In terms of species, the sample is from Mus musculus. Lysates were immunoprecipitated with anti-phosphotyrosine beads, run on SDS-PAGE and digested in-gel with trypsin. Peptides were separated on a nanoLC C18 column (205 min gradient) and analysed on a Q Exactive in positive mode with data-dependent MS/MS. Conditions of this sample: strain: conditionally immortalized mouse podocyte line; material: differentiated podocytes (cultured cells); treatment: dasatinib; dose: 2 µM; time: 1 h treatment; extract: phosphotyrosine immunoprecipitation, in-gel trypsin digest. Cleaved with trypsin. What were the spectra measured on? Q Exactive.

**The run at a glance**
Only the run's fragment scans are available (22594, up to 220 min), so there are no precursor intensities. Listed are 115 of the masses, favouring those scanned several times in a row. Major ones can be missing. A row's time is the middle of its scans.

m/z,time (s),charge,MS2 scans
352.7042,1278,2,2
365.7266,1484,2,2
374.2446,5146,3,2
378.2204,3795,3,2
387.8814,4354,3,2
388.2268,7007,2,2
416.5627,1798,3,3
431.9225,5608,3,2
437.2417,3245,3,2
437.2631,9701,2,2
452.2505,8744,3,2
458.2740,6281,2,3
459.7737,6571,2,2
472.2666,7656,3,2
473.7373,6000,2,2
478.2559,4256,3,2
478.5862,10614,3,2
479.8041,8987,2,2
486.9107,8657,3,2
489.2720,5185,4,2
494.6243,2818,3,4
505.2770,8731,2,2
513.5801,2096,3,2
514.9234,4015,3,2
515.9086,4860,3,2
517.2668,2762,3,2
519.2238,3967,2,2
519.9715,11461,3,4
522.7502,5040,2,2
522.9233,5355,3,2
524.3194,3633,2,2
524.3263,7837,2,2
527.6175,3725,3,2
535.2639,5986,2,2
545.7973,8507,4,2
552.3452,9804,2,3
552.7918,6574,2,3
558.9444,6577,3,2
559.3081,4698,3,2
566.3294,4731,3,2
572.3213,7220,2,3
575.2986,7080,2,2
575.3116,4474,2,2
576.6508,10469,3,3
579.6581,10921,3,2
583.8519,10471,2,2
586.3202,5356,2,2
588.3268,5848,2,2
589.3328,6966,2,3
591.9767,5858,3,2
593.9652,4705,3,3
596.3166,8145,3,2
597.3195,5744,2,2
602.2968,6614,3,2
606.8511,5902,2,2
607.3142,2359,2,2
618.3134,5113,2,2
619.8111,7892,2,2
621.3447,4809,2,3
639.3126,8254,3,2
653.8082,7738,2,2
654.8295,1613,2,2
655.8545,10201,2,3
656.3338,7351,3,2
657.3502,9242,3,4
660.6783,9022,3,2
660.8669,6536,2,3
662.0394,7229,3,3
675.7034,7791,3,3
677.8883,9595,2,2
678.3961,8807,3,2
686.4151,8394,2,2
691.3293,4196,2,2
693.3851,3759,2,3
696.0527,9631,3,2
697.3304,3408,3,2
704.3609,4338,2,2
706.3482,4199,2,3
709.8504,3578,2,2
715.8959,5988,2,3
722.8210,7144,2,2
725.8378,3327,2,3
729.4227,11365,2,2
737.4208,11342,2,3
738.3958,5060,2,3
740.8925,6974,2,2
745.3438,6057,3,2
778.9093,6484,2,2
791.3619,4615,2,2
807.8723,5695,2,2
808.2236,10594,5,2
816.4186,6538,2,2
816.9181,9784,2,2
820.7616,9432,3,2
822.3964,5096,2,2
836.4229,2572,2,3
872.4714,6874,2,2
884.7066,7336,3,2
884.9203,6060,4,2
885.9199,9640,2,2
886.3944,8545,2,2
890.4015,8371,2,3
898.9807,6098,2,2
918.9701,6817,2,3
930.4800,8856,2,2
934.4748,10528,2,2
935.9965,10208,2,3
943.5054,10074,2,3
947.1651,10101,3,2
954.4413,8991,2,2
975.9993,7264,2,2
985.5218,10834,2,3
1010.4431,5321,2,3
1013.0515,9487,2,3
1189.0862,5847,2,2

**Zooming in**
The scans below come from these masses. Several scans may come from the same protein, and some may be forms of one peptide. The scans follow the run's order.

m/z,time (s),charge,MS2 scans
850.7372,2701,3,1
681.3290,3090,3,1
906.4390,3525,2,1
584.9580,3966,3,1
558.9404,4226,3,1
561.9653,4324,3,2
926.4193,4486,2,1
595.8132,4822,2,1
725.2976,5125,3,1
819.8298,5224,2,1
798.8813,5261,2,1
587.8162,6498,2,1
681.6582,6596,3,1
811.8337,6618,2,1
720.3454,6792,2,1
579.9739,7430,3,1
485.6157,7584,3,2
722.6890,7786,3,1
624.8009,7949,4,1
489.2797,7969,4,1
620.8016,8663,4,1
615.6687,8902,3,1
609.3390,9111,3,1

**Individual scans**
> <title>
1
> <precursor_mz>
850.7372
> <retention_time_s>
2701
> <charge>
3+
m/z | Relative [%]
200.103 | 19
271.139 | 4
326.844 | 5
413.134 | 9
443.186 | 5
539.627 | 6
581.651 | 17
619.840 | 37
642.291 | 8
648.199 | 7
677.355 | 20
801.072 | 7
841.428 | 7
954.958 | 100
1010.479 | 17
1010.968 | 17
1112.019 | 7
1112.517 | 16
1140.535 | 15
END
Annotation: [(841.428, "y11"), (619.840, "y15(2+)"), (677.355, "y16(2+) +D"), (954.958, "y21(2+)"), (1112.019, "y24(2+) +GEQ"), (1140.535, "y25(2+) +G"), (200.103, "b3 +AGA"), (271.139, "b4 +A"), (642.291, "b8"), (1010.479, "y22-NH3(2+)"), (1112.517, "y24(2+) M+1")]
Match: AGAAGGEQPLDDDDGLARPGGGAAAAGGR [90%]
From: Growth arrest-specific protein 1 (Gas1, Q01721)

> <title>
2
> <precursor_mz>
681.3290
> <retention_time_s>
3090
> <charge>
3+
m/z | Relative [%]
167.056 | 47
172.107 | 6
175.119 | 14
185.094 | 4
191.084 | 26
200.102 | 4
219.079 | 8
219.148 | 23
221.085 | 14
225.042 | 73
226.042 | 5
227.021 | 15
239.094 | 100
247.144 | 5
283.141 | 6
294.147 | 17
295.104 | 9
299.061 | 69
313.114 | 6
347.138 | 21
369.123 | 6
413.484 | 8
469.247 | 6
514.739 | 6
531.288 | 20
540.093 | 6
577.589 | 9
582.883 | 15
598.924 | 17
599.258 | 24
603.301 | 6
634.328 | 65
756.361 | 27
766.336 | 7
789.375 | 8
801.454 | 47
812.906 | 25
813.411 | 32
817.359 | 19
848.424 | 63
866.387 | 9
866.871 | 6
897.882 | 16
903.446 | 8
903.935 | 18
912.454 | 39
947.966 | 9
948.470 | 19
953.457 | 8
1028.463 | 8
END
Annotation: [(175.119, "y1 +R"), (531.288, "y4 +EQV"), (634.328, "y10(2+)"), (812.906, "y13(2+) +LED"), (848.424, "y14(2+) +A"), (912.454, "y15(2+) +Q"), (947.966, "y16(2+) +A"), (219.079, "b2 +M(+15.99)A"), (347.138, "b3 +Q"), (903.446, "y15-H2O(2+)"), (903.935, "y15-NH3(2+)"), (283.141, "b3-CH4SO"), (191.084, "a2"), (813.411, "y13(2+) M+1"), (948.470, "y16(2+) M+1")]
Match: M(+15.99)AQALEDLRSQHDEQVR [90%]
From: Lamin-B2 (Lmnb2, P21619)

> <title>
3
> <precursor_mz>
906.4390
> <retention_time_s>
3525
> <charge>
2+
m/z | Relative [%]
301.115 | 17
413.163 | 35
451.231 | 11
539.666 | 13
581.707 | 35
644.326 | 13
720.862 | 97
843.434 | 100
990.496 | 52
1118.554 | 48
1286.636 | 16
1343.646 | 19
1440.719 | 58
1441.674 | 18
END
Annotation: [(843.434, "y9"), (990.496, "y10 +F"), (1118.554, "y12 +GA"), (1286.636, "y14 +PA"), (1343.646, "y15 +G"), (1440.719, "y16 +P"), (720.862, "y16(2+)"), (301.115, "b4"), (451.231, "PGPAGA internal")]
Match: GGADAPGPAGAFPASAASSPR [90%]
From: Growth arrest-specific protein 1 (Gas1, Q01721)

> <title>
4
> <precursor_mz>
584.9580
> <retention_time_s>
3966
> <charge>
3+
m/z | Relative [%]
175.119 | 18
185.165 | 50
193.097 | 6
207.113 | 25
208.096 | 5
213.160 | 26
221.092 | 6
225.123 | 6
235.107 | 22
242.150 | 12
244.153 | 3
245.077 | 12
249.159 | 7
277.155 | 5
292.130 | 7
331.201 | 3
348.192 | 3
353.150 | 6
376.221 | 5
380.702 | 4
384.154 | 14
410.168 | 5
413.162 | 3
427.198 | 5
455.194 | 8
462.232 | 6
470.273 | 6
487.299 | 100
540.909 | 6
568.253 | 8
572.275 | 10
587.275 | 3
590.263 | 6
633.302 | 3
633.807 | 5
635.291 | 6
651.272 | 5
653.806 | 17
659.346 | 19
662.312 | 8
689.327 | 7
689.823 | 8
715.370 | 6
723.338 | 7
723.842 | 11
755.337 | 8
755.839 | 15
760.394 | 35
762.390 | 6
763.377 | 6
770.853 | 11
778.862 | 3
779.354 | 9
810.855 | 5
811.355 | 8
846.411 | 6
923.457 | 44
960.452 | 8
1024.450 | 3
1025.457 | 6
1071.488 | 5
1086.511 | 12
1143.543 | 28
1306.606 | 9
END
Annotation: [(175.119, "y1 +R"), (487.299, "y4 +PSK"), (244.153, "y4(2+)"), (659.346, "y6 +GD"), (760.394, "y7 +T"), (380.702, "y7(2+)"), (923.457, "y8 +Y"), (462.232, "y8(2+)"), (1086.511, "y9 +Y"), (1143.543, "y10 +G"), (572.275, "y10(2+)"), (1306.606, "y11 +Y"), (653.806, "y11(2+)"), (689.327, "y12(2+) +A"), (770.853, "y13(2+) +Y"), (213.160, "b2 +VL"), (376.221, "b3 +Y"), (470.273, "y4-NH3"), (185.165, "a2"), (193.097, "YG-CO internal"), (207.113, "YA-CO internal"), (221.092, "YG internal"), (235.107, "YA internal"), (249.159, "LY-CO internal"), (277.155, "LY internal"), (292.130, "AYG internal"), (348.192, "LYA internal"), (384.154, "YGY internal"), (455.194, "YAYG internal"), (689.823, "y12(2+) M+1")]
Match: VLYAYGYYTGDPSKR [99%]
From: Glutathione S-transferase 3, mitochondrial (Mgst3, Q9CPU4)

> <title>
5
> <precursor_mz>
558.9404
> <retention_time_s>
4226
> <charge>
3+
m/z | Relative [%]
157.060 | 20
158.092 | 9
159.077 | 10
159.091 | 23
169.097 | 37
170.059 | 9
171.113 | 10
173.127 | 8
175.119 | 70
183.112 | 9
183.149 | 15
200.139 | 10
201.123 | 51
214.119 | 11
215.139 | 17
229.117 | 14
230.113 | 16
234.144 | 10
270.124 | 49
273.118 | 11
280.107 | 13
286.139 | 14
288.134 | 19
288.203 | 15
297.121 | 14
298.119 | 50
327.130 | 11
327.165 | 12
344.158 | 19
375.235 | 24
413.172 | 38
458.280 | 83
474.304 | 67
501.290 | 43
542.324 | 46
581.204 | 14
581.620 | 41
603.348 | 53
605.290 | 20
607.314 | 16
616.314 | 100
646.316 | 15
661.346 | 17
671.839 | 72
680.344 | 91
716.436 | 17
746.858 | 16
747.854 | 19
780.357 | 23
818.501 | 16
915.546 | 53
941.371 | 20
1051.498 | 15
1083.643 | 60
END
Annotation: [(175.119, "y1 +R"), (375.235, "y3 +VT"), (474.304, "y4 +V"), (603.348, "y5 +E"), (716.436, "y6 +L"), (501.290, "y8(2+) +RE"), (616.314, "y10(2+) +DD"), (680.344, "y11(2+) +Q"), (158.092, "y1-NH3"), (607.314, "y10-H2O(2+)"), (671.839, "y11-NH3(2+)"), (298.119, "b2-H2O"), (941.371, "b7-H2O"), (288.134, "a2"), (173.127, "VT-CO internal"), (183.112, "VT-H2O internal"), (201.123, "VT internal"), (229.117, "EV internal"), (159.091, "immonium W")]
Match: EWQDDRELEVVTR [99%]
From: Urokinase plasminogen activator surface receptor (Plaur, P35456)

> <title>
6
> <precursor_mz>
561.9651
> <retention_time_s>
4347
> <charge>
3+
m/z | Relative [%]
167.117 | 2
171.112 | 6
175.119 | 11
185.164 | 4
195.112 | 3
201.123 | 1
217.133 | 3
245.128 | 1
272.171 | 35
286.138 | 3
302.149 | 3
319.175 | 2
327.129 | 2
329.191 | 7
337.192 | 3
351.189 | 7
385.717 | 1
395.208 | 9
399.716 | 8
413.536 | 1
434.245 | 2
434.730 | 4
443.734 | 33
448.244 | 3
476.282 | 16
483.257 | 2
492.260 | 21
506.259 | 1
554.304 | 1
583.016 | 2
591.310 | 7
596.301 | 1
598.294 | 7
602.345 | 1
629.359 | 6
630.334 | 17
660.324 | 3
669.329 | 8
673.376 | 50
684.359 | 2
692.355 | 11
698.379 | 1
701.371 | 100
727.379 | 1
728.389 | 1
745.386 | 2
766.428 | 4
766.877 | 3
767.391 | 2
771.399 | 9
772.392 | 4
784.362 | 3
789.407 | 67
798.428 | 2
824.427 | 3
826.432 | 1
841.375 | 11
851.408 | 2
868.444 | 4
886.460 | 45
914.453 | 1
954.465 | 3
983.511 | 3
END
Annotation: [(175.119, "y1 +R"), (476.282, "y4 +STL"), (591.310, "y5 +D"), (692.355, "y6 +T"), (789.407, "y7 +P"), (395.208, "y7(2+)"), (886.460, "y8 +P"), (443.734, "y8(2+)"), (983.511, "y9 +P"), (492.260, "y9(2+)"), (329.191, "b3 +TAR"), (630.334, "b6 +PFG"), (701.371, "b7 +A"), (351.189, "b7(2+)"), (798.428, "b8 +P"), (399.716, "b8(2+)"), (448.244, "b9(2+) +P"), (771.399, "y7-H2O"), (868.444, "y8-H2O"), (434.730, "y8-H2O(2+)"), (483.257, "y9-H2O(2+)"), (673.376, "a7"), (167.117, "PP-CO internal"), (195.112, "PP internal"), (217.133, "PF-CO internal"), (245.128, "PF internal"), (302.149, "PFG internal")]
Match: TARPFGAPPPTDSTLR [99%]
From: PDZ and LIM domain protein 7 (Pdlim7, Q3TJD7)

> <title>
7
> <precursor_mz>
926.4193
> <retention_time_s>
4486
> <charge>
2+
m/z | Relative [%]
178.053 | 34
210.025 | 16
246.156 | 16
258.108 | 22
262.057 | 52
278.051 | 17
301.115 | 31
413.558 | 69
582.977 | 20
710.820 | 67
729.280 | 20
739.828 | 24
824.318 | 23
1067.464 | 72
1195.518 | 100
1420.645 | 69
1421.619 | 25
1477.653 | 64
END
Annotation: [(246.156, "y2 +AR"), (1067.464, "y10"), (1195.518, "y12 +GA"), (1420.645, "y15 +PGA"), (710.820, "y15(2+)"), (1477.653, "b17"), (258.108, "b3-H2O")]
Match: TSSVGPGAGAGSVMGC(+57.02)TEAR [90%]
From: Growth arrest-specific protein 1 (Gas1, Q01721)

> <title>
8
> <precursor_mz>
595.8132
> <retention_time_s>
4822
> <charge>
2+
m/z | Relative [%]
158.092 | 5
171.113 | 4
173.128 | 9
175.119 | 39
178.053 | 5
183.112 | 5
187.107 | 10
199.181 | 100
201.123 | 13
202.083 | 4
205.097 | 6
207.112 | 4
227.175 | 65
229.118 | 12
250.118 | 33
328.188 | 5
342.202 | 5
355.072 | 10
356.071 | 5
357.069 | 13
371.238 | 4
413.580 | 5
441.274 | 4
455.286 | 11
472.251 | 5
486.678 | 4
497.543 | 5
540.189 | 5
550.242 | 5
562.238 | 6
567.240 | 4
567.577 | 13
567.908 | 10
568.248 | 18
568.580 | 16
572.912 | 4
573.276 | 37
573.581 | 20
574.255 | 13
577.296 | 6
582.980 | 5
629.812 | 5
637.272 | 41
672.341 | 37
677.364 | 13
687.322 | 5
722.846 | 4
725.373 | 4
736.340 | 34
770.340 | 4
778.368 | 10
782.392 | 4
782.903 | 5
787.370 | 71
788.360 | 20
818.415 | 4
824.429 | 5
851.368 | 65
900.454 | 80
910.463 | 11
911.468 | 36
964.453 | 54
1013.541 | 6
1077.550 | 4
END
Annotation: [(175.119, "y1 +R"), (550.242, "y4 +NNM(+15.99)"), (637.272, "y5 +S"), (736.340, "y6 +V"), (851.368, "y7 +D"), (964.453, "y8 +I"), (227.175, "b2 +IL"), (455.286, "b4 +ID"), (158.092, "y1-NH3"), (573.276, "y5-CH4SO"), (672.341, "y6-CH4SO"), (787.370, "y7-CH4SO"), (900.454, "y8-CH4SO"), (1013.541, "y9-CH4SO"), (199.181, "a2"), (328.188, "IDV internal"), (342.202, "LID internal"), (441.274, "LIDV internal")]
Match: ILIDVSNNM(+15.99)R [99%]
From: Metalloreductase STEAP2 (Steap2, Q8BWB6)

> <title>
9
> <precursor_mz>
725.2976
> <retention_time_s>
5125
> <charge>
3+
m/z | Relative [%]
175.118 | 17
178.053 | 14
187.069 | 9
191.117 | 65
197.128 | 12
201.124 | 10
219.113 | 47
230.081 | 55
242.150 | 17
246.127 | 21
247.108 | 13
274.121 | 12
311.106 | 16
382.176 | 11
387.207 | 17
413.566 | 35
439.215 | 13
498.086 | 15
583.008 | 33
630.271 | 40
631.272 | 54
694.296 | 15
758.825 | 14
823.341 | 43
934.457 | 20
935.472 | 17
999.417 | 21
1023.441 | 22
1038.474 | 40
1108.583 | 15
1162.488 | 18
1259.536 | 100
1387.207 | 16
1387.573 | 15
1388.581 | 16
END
Annotation: [(439.215, "y3 +YEK"), (999.417, "y7"), (1162.488, "y8 +Y"), (1259.536, "y9 +P"), (630.271, "y9(2+)"), (1387.573, "y11 +GA"), (694.296, "y11(2+)"), (758.825, "y12(2+) +E"), (823.341, "y13(2+) +E"), (219.113, "b2 +AF"), (382.176, "b3 +Y"), (191.117, "a2"), (187.069, "EG internal"), (311.106, "YM(+15.99) internal"), (1388.581, "y11 M+1")]
Match: AFYM(+15.99)EEGAPYC(+57.02)ERDYEK [99%]
From: PDZ and LIM domain protein 7 (Pdlim7, Q3TJD7)

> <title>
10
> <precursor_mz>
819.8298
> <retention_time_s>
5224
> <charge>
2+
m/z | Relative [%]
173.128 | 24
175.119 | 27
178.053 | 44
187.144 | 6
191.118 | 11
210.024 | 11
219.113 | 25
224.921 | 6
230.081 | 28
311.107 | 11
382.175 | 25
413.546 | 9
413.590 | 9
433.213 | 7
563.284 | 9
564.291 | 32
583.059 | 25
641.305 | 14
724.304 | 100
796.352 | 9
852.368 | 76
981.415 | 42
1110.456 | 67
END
Relative to scan 9, the neutral mass is about 535.23 Da lighter. The peaks in common include that scan's b2 and b3. Shifted by that mass: scan 9's y9 to 724.304 (y5 here).
Annotation: [(175.119, "y1 +R"), (724.304, "y5"), (852.368, "y7 +GA"), (981.415, "y8 +E"), (1110.456, "y9 +E"), (219.113, "b2 +AF"), (382.175, "b3 +Y"), (191.118, "a2"), (311.107, "YM(+15.99) internal")]
Match: AFYM(+15.99)EEGAPYC(+57.02)ER [99%]
From: PDZ and LIM domain protein 7 (Pdlim7, Q3TJD7)

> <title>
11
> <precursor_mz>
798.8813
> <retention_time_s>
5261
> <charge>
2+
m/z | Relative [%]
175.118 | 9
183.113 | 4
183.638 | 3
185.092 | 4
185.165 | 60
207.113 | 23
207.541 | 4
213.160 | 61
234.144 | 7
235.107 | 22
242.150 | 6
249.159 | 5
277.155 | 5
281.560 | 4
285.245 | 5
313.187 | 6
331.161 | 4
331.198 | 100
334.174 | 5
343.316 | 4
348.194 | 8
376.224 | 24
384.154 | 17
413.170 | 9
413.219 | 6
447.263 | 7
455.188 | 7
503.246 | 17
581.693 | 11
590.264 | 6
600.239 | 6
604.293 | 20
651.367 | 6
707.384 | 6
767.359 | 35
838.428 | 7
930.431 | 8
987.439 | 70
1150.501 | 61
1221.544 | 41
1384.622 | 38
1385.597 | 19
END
Against scan 4, this peptide measures about 156.10 Da lighter. Shared peaks include that scan's b2 and b3. Moved by the same mass: scan 4's y4 to 331.198 (y3 here), y6 to 503.246 (y5 here), y7 to 604.293 (y6 here), y8 to 767.359 (y7 here), y10 to 987.439 (y9 here).
Annotation: [(234.144, "y2 +SK"), (331.198, "y3 +P"), (503.246, "y5 +GD"), (604.293, "y6 +T"), (767.359, "y7 +Y"), (930.431, "y8 +Y"), (987.439, "y9 +G"), (1150.501, "y10 +Y"), (1221.544, "y11 +A"), (1384.622, "y12 +Y"), (213.160, "b2 +VL"), (376.224, "b3 +Y"), (447.263, "b4 +A"), (313.187, "y3-H2O"), (185.165, "a2"), (185.092, "PS internal"), (207.113, "YA-CO internal"), (235.107, "YA internal"), (249.159, "LY-CO internal"), (277.155, "LY internal"), (348.194, "LYA internal"), (384.154, "YGY internal")]
Match: VLYAYGYYTGDPSK [99%]
From: Glutathione S-transferase 3, mitochondrial (Mgst3, Q9CPU4)

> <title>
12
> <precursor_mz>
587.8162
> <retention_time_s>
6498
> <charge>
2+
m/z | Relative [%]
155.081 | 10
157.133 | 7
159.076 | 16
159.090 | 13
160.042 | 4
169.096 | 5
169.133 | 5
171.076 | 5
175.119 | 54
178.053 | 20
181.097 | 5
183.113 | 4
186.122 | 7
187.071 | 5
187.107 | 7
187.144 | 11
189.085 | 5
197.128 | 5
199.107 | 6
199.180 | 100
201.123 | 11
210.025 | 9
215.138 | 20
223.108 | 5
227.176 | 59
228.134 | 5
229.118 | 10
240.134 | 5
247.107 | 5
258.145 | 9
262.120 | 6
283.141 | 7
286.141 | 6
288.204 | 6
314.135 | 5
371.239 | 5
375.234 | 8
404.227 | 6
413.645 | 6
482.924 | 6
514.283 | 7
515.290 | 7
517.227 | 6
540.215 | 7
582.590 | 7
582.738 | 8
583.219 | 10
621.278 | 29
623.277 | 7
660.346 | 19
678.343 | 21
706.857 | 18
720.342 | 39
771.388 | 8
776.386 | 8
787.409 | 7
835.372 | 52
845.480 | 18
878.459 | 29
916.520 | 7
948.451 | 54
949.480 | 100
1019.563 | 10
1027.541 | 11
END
Against scan 8, the neutral mass is about 15.99 Da lighter. Shared peaks include scan 8's b2 and y1. Moved by the same mass: that scan's y5 to 621.278, y6 to 720.342, y7 to 835.372, y8 to 948.451.
Annotation: [(175.119, "y1 +R"), (621.278, "y5"), (720.342, "y6 +V"), (835.372, "y7 +D"), (948.451, "y8 +I"), (227.176, "b2 +IL"), (199.180, "a2"), (169.096, "VS-H2O internal"), (187.107, "VS internal"), (201.123, "ID-CO internal"), (229.118, "ID internal")]
Match: ILIDVSNNMR [99%]
From: Metalloreductase STEAP2 (Steap2, Q8BWB6)

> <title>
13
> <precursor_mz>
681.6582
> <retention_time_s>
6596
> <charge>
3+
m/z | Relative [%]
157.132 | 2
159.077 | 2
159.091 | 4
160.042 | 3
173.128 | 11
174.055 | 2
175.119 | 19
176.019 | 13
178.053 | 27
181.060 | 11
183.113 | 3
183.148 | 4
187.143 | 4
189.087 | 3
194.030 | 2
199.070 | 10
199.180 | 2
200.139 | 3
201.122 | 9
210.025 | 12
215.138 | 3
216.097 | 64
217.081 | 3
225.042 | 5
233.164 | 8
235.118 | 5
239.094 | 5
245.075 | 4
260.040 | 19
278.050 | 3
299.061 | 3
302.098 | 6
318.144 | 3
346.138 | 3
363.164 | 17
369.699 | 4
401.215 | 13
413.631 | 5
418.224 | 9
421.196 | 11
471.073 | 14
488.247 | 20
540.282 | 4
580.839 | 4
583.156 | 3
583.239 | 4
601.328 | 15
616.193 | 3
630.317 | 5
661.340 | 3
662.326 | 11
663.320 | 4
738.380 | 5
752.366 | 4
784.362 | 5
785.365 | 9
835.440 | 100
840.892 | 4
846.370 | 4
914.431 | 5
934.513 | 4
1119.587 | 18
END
Annotation: [(175.119, "y1 +R"), (401.215, "y3 +PE"), (488.247, "y4 +S"), (601.328, "y5 +L"), (738.380, "y6 +H"), (369.699, "y6(2+)"), (835.440, "y7 +P"), (418.224, "y7(2+)"), (934.513, "y8 +V"), (1119.587, "y11 +GGA"), (662.326, "y13(2+) +GM(+15.99)"), (784.362, "y15(2+) +DE"), (840.892, "y16(2+) +L"), (914.431, "y17(2+) +F"), (216.097, "b2 +SQ"), (363.164, "b3 +F"), (752.366, "y15-CH4SO(2+)"), (199.070, "b2-NH3"), (346.138, "b3-NH3"), (173.128, "LS-CO internal"), (183.113, "LS-H2O internal"), (201.122, "LS internal"), (217.081, "DE-CO internal"), (235.118, "PH internal"), (245.075, "DE internal"), (302.098, "DEG internal")]
Match: SQFLDEGM(+15.99)GGAVPHLSPER [99%]
From: Metalloreductase STEAP2 (Steap2, Q8BWB6)

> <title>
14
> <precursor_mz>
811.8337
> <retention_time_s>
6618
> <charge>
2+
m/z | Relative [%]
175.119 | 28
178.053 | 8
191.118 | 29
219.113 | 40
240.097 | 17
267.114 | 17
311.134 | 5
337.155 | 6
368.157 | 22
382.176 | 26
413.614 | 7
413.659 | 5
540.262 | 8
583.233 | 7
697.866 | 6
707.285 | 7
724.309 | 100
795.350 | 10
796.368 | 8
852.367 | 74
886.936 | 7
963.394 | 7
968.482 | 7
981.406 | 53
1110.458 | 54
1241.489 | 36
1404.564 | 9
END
Compared with scan 10, the neutral mass is about 15.99 Da lighter. Recurring here: scan 10's b2, b3, y1, y5, y7, y8 and y9.
Annotation: [(175.119, "y1 +R"), (724.309, "y5"), (795.350, "y6 +A"), (852.367, "y7 +G"), (981.406, "y8 +E"), (1110.458, "y9 +E"), (1241.489, "y10 +M"), (1404.564, "y11 +Y"), (219.113, "b2 +AF"), (382.176, "b3 +Y"), (707.285, "y5-NH3"), (963.394, "y8-H2O"), (191.118, "a2")]
Match: AFYMEEGAPYC(+57.02)ER [99%]
From: PDZ and LIM domain protein 7 (Pdlim7, Q3TJD7)

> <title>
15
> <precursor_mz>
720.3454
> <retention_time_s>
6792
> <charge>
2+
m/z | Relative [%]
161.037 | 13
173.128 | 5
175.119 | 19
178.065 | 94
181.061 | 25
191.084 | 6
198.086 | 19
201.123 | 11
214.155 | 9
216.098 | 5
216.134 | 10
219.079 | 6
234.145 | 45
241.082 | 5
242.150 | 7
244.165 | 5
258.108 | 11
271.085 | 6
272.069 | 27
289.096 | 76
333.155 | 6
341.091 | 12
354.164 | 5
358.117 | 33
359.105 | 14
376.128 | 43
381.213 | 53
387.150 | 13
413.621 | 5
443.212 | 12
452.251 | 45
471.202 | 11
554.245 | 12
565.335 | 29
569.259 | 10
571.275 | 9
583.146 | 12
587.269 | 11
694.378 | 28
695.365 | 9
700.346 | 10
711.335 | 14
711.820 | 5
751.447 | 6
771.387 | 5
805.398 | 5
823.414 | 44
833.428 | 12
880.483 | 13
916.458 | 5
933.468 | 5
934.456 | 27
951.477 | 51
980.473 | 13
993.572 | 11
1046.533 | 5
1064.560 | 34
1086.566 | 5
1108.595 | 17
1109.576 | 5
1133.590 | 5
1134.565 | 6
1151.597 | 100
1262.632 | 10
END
Annotation: [(234.145, "y2 +SK"), (381.213, "y3 +F"), (452.251, "y4 +A"), (565.335, "y5 +L"), (694.378, "y6 +E"), (823.414, "y7 +E"), (951.477, "y8 +Q"), (1064.560, "y9 +L"), (1151.597, "y10 +S"), (289.096, "b2 +C(+57.02)Q"), (376.128, "b3 +S"), (216.134, "y2-H2O"), (933.468, "y8-H2O"), (934.456, "y8-NH3"), (1133.590, "y10-H2O"), (1134.565, "y10-NH3"), (1262.632, "y11-NH3"), (271.085, "b2-H2O"), (272.069, "b2-NH3"), (358.117, "b3-H2O"), (359.105, "b3-NH3"), (471.202, "b4-H2O"), (711.335, "prec-H2O(2+)"), (173.128, "SL-CO internal"), (198.086, "QS-H2O internal"), (201.123, "SL internal"), (214.155, "LQ-CO internal"), (216.098, "QS internal"), (242.150, "LQ internal"), (258.108, "QE internal"), (387.150, "QEE internal"), (443.212, "EELA internal")]
Match: C(+57.02)QSLQEELAFSK [99%]
From: Lamin-B2 (Lmnb2, P21619)

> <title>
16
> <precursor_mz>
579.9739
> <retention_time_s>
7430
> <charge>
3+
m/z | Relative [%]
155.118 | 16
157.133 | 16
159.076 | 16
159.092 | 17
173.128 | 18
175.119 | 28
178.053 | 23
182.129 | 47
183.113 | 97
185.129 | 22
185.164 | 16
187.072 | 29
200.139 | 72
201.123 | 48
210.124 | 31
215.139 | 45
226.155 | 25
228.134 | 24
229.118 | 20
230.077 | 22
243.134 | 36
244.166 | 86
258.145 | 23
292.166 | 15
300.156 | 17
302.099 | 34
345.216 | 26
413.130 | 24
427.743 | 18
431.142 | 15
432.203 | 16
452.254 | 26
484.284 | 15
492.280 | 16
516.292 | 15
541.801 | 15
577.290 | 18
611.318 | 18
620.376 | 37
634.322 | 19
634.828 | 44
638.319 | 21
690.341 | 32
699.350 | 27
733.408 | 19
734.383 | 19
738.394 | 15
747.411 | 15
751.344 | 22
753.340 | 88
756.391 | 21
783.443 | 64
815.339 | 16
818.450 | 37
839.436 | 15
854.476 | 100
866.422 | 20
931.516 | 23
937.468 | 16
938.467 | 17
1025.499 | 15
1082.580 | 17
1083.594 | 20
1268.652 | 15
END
Annotation: [(244.166, "y2 +PK"), (345.216, "y3 +T"), (492.280, "y4 +F"), (620.376, "y5 +K"), (783.443, "y6 +Y"), (854.476, "y7 +A"), (427.743, "y7(2+)"), (484.284, "y8(2+) +I"), (1082.580, "y9 +D"), (541.801, "y9(2+)"), (1268.652, "y11 +GE"), (634.828, "y11(2+)"), (699.350, "y12(2+) +E"), (228.134, "b2 +QV"), (226.155, "y2-H2O"), (690.341, "y12-H2O(2+)"), (210.124, "b2-H2O"), (452.254, "b4-H2O"), (638.319, "b6-H2O"), (753.340, "b7-H2O"), (866.422, "b8-H2O"), (937.468, "b9-H2O"), (200.139, "a2"), (157.133, "IA-CO internal"), (159.076, "EG-CO internal"), (185.129, "IA internal"), (187.072, "EG internal"), (201.123, "DI-CO internal"), (215.139, "LE-CO internal"), (229.118, "DI internal"), (243.134, "LE internal"), (292.166, "YK internal"), (300.156, "LEG internal"), (302.099, "GED internal"), (431.142, "EGED internal"), (938.467, "b9-H2O M+1")]
Match: QVLEGEDIAYKFTPK [99%]
From: Lamin-B2 (Lmnb2, P21619)

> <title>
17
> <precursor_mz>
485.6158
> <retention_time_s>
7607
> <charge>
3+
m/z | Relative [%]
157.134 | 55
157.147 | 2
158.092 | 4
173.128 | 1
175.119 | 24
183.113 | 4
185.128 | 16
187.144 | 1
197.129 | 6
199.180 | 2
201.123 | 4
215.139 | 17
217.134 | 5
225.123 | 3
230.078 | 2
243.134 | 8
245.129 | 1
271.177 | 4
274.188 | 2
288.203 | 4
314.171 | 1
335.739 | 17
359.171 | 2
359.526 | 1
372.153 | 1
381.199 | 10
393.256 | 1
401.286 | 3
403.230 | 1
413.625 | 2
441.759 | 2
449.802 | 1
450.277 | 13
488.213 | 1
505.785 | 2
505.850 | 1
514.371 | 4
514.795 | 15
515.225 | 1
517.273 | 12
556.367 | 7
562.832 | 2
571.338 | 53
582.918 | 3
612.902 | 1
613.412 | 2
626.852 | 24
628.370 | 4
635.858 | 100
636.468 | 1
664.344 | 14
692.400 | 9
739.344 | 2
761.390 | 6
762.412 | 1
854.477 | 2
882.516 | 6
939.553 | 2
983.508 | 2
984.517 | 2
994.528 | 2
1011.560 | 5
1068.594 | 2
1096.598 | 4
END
Annotation: [(175.119, "y1 +R"), (288.203, "y2 +L"), (401.286, "y3 +L"), (514.371, "y4 +L"), (335.739, "y5(2+) +R"), (393.256, "y6(2+) +D"), (450.277, "y7(2+) +N"), (514.795, "y8(2+) +E"), (571.338, "y9(2+) +L"), (635.858, "y10(2+) +E"), (692.400, "y11(2+) +L"), (185.128, "b2 +AL"), (314.171, "b3 +E"), (158.092, "y1-NH3"), (271.177, "y2-NH3"), (882.516, "y7-NH3"), (441.759, "y7-NH3(2+)"), (1011.560, "y8-NH3"), (505.785, "y8-H2O(2+)"), (626.852, "y10-H2O(2+)"), (157.134, "a2"), (215.139, "LE-CO internal"), (225.123, "LE-H2O internal"), (230.078, "ND internal"), (243.134, "LE internal")]
Match: ALELENDRLLLR [99%]
From: Lamin-B2 (Lmnb2, P21619)

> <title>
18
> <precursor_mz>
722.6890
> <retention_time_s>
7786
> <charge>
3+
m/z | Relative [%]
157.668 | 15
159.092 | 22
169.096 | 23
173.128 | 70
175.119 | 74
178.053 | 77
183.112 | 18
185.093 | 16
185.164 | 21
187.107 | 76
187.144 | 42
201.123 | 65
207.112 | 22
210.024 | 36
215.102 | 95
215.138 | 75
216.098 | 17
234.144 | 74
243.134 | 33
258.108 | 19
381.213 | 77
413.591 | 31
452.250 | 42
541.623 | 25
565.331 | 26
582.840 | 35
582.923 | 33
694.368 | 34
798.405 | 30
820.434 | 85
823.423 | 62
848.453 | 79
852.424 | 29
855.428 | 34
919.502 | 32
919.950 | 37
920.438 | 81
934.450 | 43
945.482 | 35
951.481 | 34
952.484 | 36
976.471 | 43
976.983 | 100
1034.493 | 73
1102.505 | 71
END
Against scan 15, this peptide measures about 726.37 Da heavier. The peaks in common include that scan's y2, y3, y4, y5, y6, y7 and y8. Moved by the same mass: scan 15's b3 to 1102.505 (b9 here).
Annotation: [(234.144, "y2 +SK"), (381.213, "y3 +F"), (452.250, "y4 +A"), (565.331, "y5 +L"), (694.368, "y6 +E"), (823.423, "y7 +E"), (951.481, "y8 +Q"), (798.405, "y13(2+)"), (855.428, "y14(2+) +N"), (919.950, "y15(2+) +E"), (976.471, "y16(2+) +L"), (215.102, "b2 +VD"), (1102.505, "b9"), (934.450, "y8-NH3"), (187.107, "a2"), (952.484, "y8 M+1")]
Match: VDLENRC(+57.02)QSLQEELAFSK [99%]
From: Lamin-B2 (Lmnb2, P21619)

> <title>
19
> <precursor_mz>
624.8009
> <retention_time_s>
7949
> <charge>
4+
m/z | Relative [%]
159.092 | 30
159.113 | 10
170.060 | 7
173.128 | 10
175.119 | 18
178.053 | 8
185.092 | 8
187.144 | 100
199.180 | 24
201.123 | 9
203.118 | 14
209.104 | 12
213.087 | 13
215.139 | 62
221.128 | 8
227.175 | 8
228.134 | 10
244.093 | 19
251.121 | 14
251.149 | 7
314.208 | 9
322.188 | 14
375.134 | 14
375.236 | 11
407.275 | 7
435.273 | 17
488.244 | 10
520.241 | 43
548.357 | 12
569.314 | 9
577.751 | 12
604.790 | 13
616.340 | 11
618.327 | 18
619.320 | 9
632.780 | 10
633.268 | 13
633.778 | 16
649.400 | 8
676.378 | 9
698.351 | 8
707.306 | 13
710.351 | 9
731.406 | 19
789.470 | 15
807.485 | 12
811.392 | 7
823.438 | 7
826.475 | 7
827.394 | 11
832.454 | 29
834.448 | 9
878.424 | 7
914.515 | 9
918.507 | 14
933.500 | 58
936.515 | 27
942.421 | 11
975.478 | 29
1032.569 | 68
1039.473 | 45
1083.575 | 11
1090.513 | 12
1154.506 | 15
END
Annotation: [(569.314, "y4"), (698.351, "y5 +E"), (827.394, "y6 +E"), (942.421, "y7 +D"), (1039.473, "y8 +P"), (520.241, "y8(2+)"), (1154.506, "y9 +D"), (577.751, "y9(2+)"), (707.306, "y11(2+) +MQ"), (227.175, "b2 +IL"), (435.273, "b4 +AH"), (548.357, "b5 +L"), (649.400, "b6 +T"), (807.485, "b8 +GT"), (936.515, "b9 +E"), (1083.575, "b10 +F"), (878.424, "y7-CH4SO"), (975.478, "y8-CH4SO"), (488.244, "y8-CH4SO(2+)"), (632.780, "y10-H2O(2+)"), (633.268, "y10-NH3(2+)"), (789.470, "b8-H2O"), (918.507, "b9-H2O"), (199.180, "a2"), (407.275, "a4"), (322.188, "LAH internal"), (375.134, "MQD internal")]
Match: ILAHLTGTEFMQDPDEEFM(+15.99)KK [99%]
From: PDZ and LIM domain protein 7 (Pdlim7, Q3TJD7)
Likely co-fragmented peptide: TIVTTLQDSIR [z=2] - y1 175.119, b2 215.139, b3 314.208, y3 375.236, y6 731.406, y7 832.454, y8 933.500, y9 1032.569

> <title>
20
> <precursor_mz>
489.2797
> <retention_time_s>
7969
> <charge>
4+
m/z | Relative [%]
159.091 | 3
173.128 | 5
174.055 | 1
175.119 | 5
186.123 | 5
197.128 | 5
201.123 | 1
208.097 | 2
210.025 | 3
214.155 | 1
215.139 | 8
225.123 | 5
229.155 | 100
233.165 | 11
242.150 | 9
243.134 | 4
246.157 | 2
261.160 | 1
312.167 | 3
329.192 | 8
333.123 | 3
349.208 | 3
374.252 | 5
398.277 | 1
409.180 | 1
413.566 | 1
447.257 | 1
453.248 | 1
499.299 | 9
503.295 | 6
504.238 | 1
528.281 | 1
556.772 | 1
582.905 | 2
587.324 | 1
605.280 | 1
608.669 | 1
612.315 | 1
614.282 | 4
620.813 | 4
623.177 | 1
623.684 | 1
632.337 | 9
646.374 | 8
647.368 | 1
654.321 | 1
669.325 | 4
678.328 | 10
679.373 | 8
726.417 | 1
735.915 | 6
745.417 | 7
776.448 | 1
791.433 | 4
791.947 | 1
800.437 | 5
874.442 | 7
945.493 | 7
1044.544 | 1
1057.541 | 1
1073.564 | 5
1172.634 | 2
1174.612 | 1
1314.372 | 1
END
Annotation: [(374.252, "y3 +ARK"), (503.295, "y4 +E"), (632.337, "y5 +E"), (745.417, "y6 +L"), (945.493, "y8 +AE"), (1073.564, "y9 +Q"), (1172.634, "y10 +V"), (679.373, "y12(2+) +GK"), (453.248, "y12(3+)"), (735.915, "y13(2+) +I"), (800.437, "y14(2+) +E"), (242.150, "b2 +LQ"), (726.417, "b13(2+)"), (528.281, "y9-H2O(2+)"), (791.433, "y14-H2O(2+)"), (225.123, "b2-NH3"), (214.155, "a2"), (398.277, "IGKV internal")]
Match: LQIEIGKVQAELEEARK [99%]
From: Lamin-B2 (Lmnb2, P21619)

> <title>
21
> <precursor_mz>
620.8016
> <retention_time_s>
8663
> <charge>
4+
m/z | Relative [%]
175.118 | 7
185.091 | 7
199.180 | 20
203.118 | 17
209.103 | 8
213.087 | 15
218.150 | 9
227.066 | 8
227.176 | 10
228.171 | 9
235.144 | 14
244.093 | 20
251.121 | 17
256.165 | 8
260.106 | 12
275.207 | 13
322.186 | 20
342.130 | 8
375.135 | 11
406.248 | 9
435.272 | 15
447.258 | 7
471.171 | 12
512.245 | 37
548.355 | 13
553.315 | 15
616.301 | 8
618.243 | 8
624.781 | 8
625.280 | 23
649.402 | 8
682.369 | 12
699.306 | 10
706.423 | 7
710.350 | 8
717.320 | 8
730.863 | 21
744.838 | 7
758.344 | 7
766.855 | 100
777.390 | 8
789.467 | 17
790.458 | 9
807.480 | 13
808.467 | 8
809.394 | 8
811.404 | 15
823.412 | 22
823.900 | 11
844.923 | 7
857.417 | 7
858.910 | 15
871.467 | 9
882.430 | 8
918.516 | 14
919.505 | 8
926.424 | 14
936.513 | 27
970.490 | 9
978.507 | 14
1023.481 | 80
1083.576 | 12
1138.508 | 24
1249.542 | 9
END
Compared with scan 19, this peptide measures about 16.00 Da lighter. Shared peaks include scan 19's b2, b4, b5, b6, b9 and b10. Moved by the same mass, divided by the ion's charge: that scan's y4 to 553.315, y6 to 811.404, y7 to 926.424, y8 to 1023.481, y8(2+) to 512.245.
Annotation: [(275.207, "y2 +KK"), (406.248, "y3 +M"), (553.315, "y4 +F"), (811.404, "y6 +EE"), (926.424, "y7 +D"), (1023.481, "y8 +P"), (512.245, "y8(2+)"), (1138.508, "y9 +D"), (699.306, "y11(2+) +MQ"), (227.176, "b2 +IL"), (435.272, "b4 +AH"), (548.355, "b5 +L"), (649.402, "b6 +T"), (706.423, "b7 +G"), (936.513, "b9 +TE"), (1083.576, "b10 +F"), (1249.542, "y10-NH3"), (624.781, "y10-H2O(2+)"), (789.467, "b8-H2O"), (199.180, "a2"), (616.301, "prec-H2O(4+)"), (185.091, "DP-CO internal"), (209.103, "AH internal"), (213.087, "DP internal"), (244.093, "QD internal"), (260.106, "MQ internal"), (322.186, "LAH internal"), (342.130, "PDE internal"), (375.135, "MQD internal"), (471.171, "PDEE internal"), (618.243, "PDEEF internal")]
Match: ILAHLTGTEFMQDPDEEFMKK [99%]
From: PDZ and LIM domain protein 7 (Pdlim7, Q3TJD7)

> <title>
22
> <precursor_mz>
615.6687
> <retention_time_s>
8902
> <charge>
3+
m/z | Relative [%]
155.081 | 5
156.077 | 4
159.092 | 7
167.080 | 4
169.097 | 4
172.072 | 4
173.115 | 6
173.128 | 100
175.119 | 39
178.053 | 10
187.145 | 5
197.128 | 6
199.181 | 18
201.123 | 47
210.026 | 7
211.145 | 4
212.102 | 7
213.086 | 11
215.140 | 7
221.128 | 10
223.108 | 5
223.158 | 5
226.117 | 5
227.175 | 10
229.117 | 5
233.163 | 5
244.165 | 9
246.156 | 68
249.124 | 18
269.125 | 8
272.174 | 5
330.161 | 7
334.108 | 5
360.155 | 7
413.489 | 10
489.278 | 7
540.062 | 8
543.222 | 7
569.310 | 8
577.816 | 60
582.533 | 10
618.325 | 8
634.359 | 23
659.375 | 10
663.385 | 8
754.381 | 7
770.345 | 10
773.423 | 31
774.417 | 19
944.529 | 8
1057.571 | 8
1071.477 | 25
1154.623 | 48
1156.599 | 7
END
Annotation: [(175.119, "y1 +R"), (246.156, "y2 +A"), (489.278, "y4 +KD"), (659.375, "y6 +GI"), (773.423, "y7 +N"), (1057.571, "y10 +NGI"), (1154.623, "y11 +P"), (577.816, "y11(2+)"), (634.359, "y12(2+) +L"), (201.123, "b2 +SL"), (330.161, "b3 +E"), (173.128, "a2"), (172.072, "NG internal"), (211.145, "LP internal"), (212.102, "PN internal"), (221.128, "TF-CO internal"), (249.124, "TF internal"), (269.125, "PNG internal")]
Match: SLETFLPNGINGIKDAR [99%]
From: Metalloreductase STEAP2 (Steap2, Q8BWB6)

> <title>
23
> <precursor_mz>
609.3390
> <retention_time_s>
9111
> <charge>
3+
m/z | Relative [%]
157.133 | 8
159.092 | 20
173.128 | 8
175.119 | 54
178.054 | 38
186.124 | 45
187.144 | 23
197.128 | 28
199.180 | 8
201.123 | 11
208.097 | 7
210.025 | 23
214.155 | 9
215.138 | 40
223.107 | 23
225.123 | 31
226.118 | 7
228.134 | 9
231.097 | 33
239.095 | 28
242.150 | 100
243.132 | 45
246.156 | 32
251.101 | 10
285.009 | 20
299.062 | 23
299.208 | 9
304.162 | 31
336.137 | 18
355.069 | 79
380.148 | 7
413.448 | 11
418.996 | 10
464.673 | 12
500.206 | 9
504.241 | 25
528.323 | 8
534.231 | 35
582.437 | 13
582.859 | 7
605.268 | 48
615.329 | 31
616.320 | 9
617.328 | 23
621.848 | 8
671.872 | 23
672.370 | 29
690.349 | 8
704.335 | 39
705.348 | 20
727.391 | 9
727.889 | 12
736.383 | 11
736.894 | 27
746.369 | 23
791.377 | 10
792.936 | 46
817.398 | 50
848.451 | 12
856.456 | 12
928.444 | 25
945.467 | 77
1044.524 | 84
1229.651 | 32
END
Relative to scan 20, this peptide measures about 128.09 Da lighter. The peaks in common include that scan's b2. Shifted by that mass: scan 20's y3 to 246.156 (y2 here), y5 to 504.241 (y4 here), y6 to 617.328 (y5 here), y8 to 817.398 (y7 here), y9 to 945.467 (y8 here).
Annotation: [(175.119, "y1 +R"), (246.156, "y2 +A"), (504.241, "y4 +EE"), (617.328, "y5 +L"), (746.369, "y6 +E"), (817.398, "y7 +A"), (945.467, "y8 +Q"), (1044.524, "y9 +V"), (1229.651, "y11 +GK"), (615.329, "y11(2+)"), (671.872, "y12(2+) +I"), (736.383, "y13(2+) +E"), (792.936, "y14(2+) +I"), (242.150, "b2 +LQ"), (928.444, "y8-NH3"), (727.391, "y13-H2O(2+)"), (727.889, "y13-NH3(2+)"), (848.451, "y15-NH3(2+)"), (225.123, "b2-NH3"), (214.155, "a2"), (186.124, "GK internal"), (215.138, "IE-CO internal"), (228.134, "VQ internal"), (243.132, "IE internal"), (299.208, "IGK internal"), (672.370, "y12(2+) M+1")]
Match: LQIEIGKVQAELEEAR [99%]
From: Lamin-B2 (Lmnb2, P21619)

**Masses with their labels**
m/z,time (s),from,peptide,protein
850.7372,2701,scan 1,AGAAGGEQPLDDDDGLARPGGGAAAAGGR,Gas1
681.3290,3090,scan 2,M(+15.99)AQALEDLRSQHDEQVR,Lmnb2
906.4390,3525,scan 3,GGADAPGPAGAFPASAASSPR,Gas1
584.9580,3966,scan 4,VLYAYGYYTGDPSKR,Mgst3
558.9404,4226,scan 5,EWQDDRELEVVTR,Plaur
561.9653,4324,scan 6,TARPFGAPPPTDSTLR,Pdlim7
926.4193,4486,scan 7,TSSVGPGAGAGSVMGC(+57.02)TEAR,Gas1
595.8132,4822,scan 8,ILIDVSNNM(+15.99)R,Steap2
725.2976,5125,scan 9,AFYM(+15.99)EEGAPYC(+57.02)ERDYEK,Pdlim7
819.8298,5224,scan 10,AFYM(+15.99)EEGAPYC(+57.02)ER,Pdlim7
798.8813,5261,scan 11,VLYAYGYYTGDPSK,Mgst3
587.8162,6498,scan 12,ILIDVSNNMR,Steap2
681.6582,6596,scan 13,SQFLDEGM(+15.99)GGAVPHLSPER,Steap2
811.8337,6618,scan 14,AFYMEEGAPYC(+57.02)ER,Pdlim7
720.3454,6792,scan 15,C(+57.02)QSLQEELAFSK,Lmnb2
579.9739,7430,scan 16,QVLEGEDIAYKFTPK,Lmnb2
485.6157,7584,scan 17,ALELENDRLLLR,Lmnb2
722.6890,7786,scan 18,VDLENRC(+57.02)QSLQEELAFSK,Lmnb2
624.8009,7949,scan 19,ILAHLTGTEFMQDPDEEFM(+15.99)KK,Pdlim7
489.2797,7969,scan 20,LQIEIGKVQAELEEARK,Lmnb2
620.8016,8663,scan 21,ILAHLTGTEFMQDPDEEFMKK,Pdlim7
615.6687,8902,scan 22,SLETFLPNGINGIKDAR,Steap2
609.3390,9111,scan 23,LQIEIGKVQAELEEAR,Lmnb2

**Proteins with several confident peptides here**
- Scans 1, 3 and 7: 3 peptides of Growth arrest-specific protein 1 (Gas1, Q01721). These scans cover residues 79-99, 147-166 and 271-299 of its 343 residues.
- Scans 2, 15, 16, 17, 18, 20 and 23: 7 peptides of Lamin-B2 (Lmnb2, P21619). These scans cover residues 44-55, 95-111, 184-201, 234-250 and 482-496 of its 596 residues.
- Scans 4 and 11: 2 peptides of Glutathione S-transferase 3, mitochondrial (Mgst3, Q9CPU4). These scans cover residues 98-112 of its 153 residues.
- Scans 6, 9, 10, 14, 19 and 21: 4 peptides of PDZ and LIM domain protein 7 (Pdlim7, Q3TJD7). These scans cover residues 115-130, 169-189 and 378-394 of its 457 residues.
- Scans 8, 12, 13 and 22: 3 peptides of Metalloreductase STEAP2 (Steap2, Q8BWB6). These scans cover residues 12-28, 111-120 and 467-485 of its 489 residues.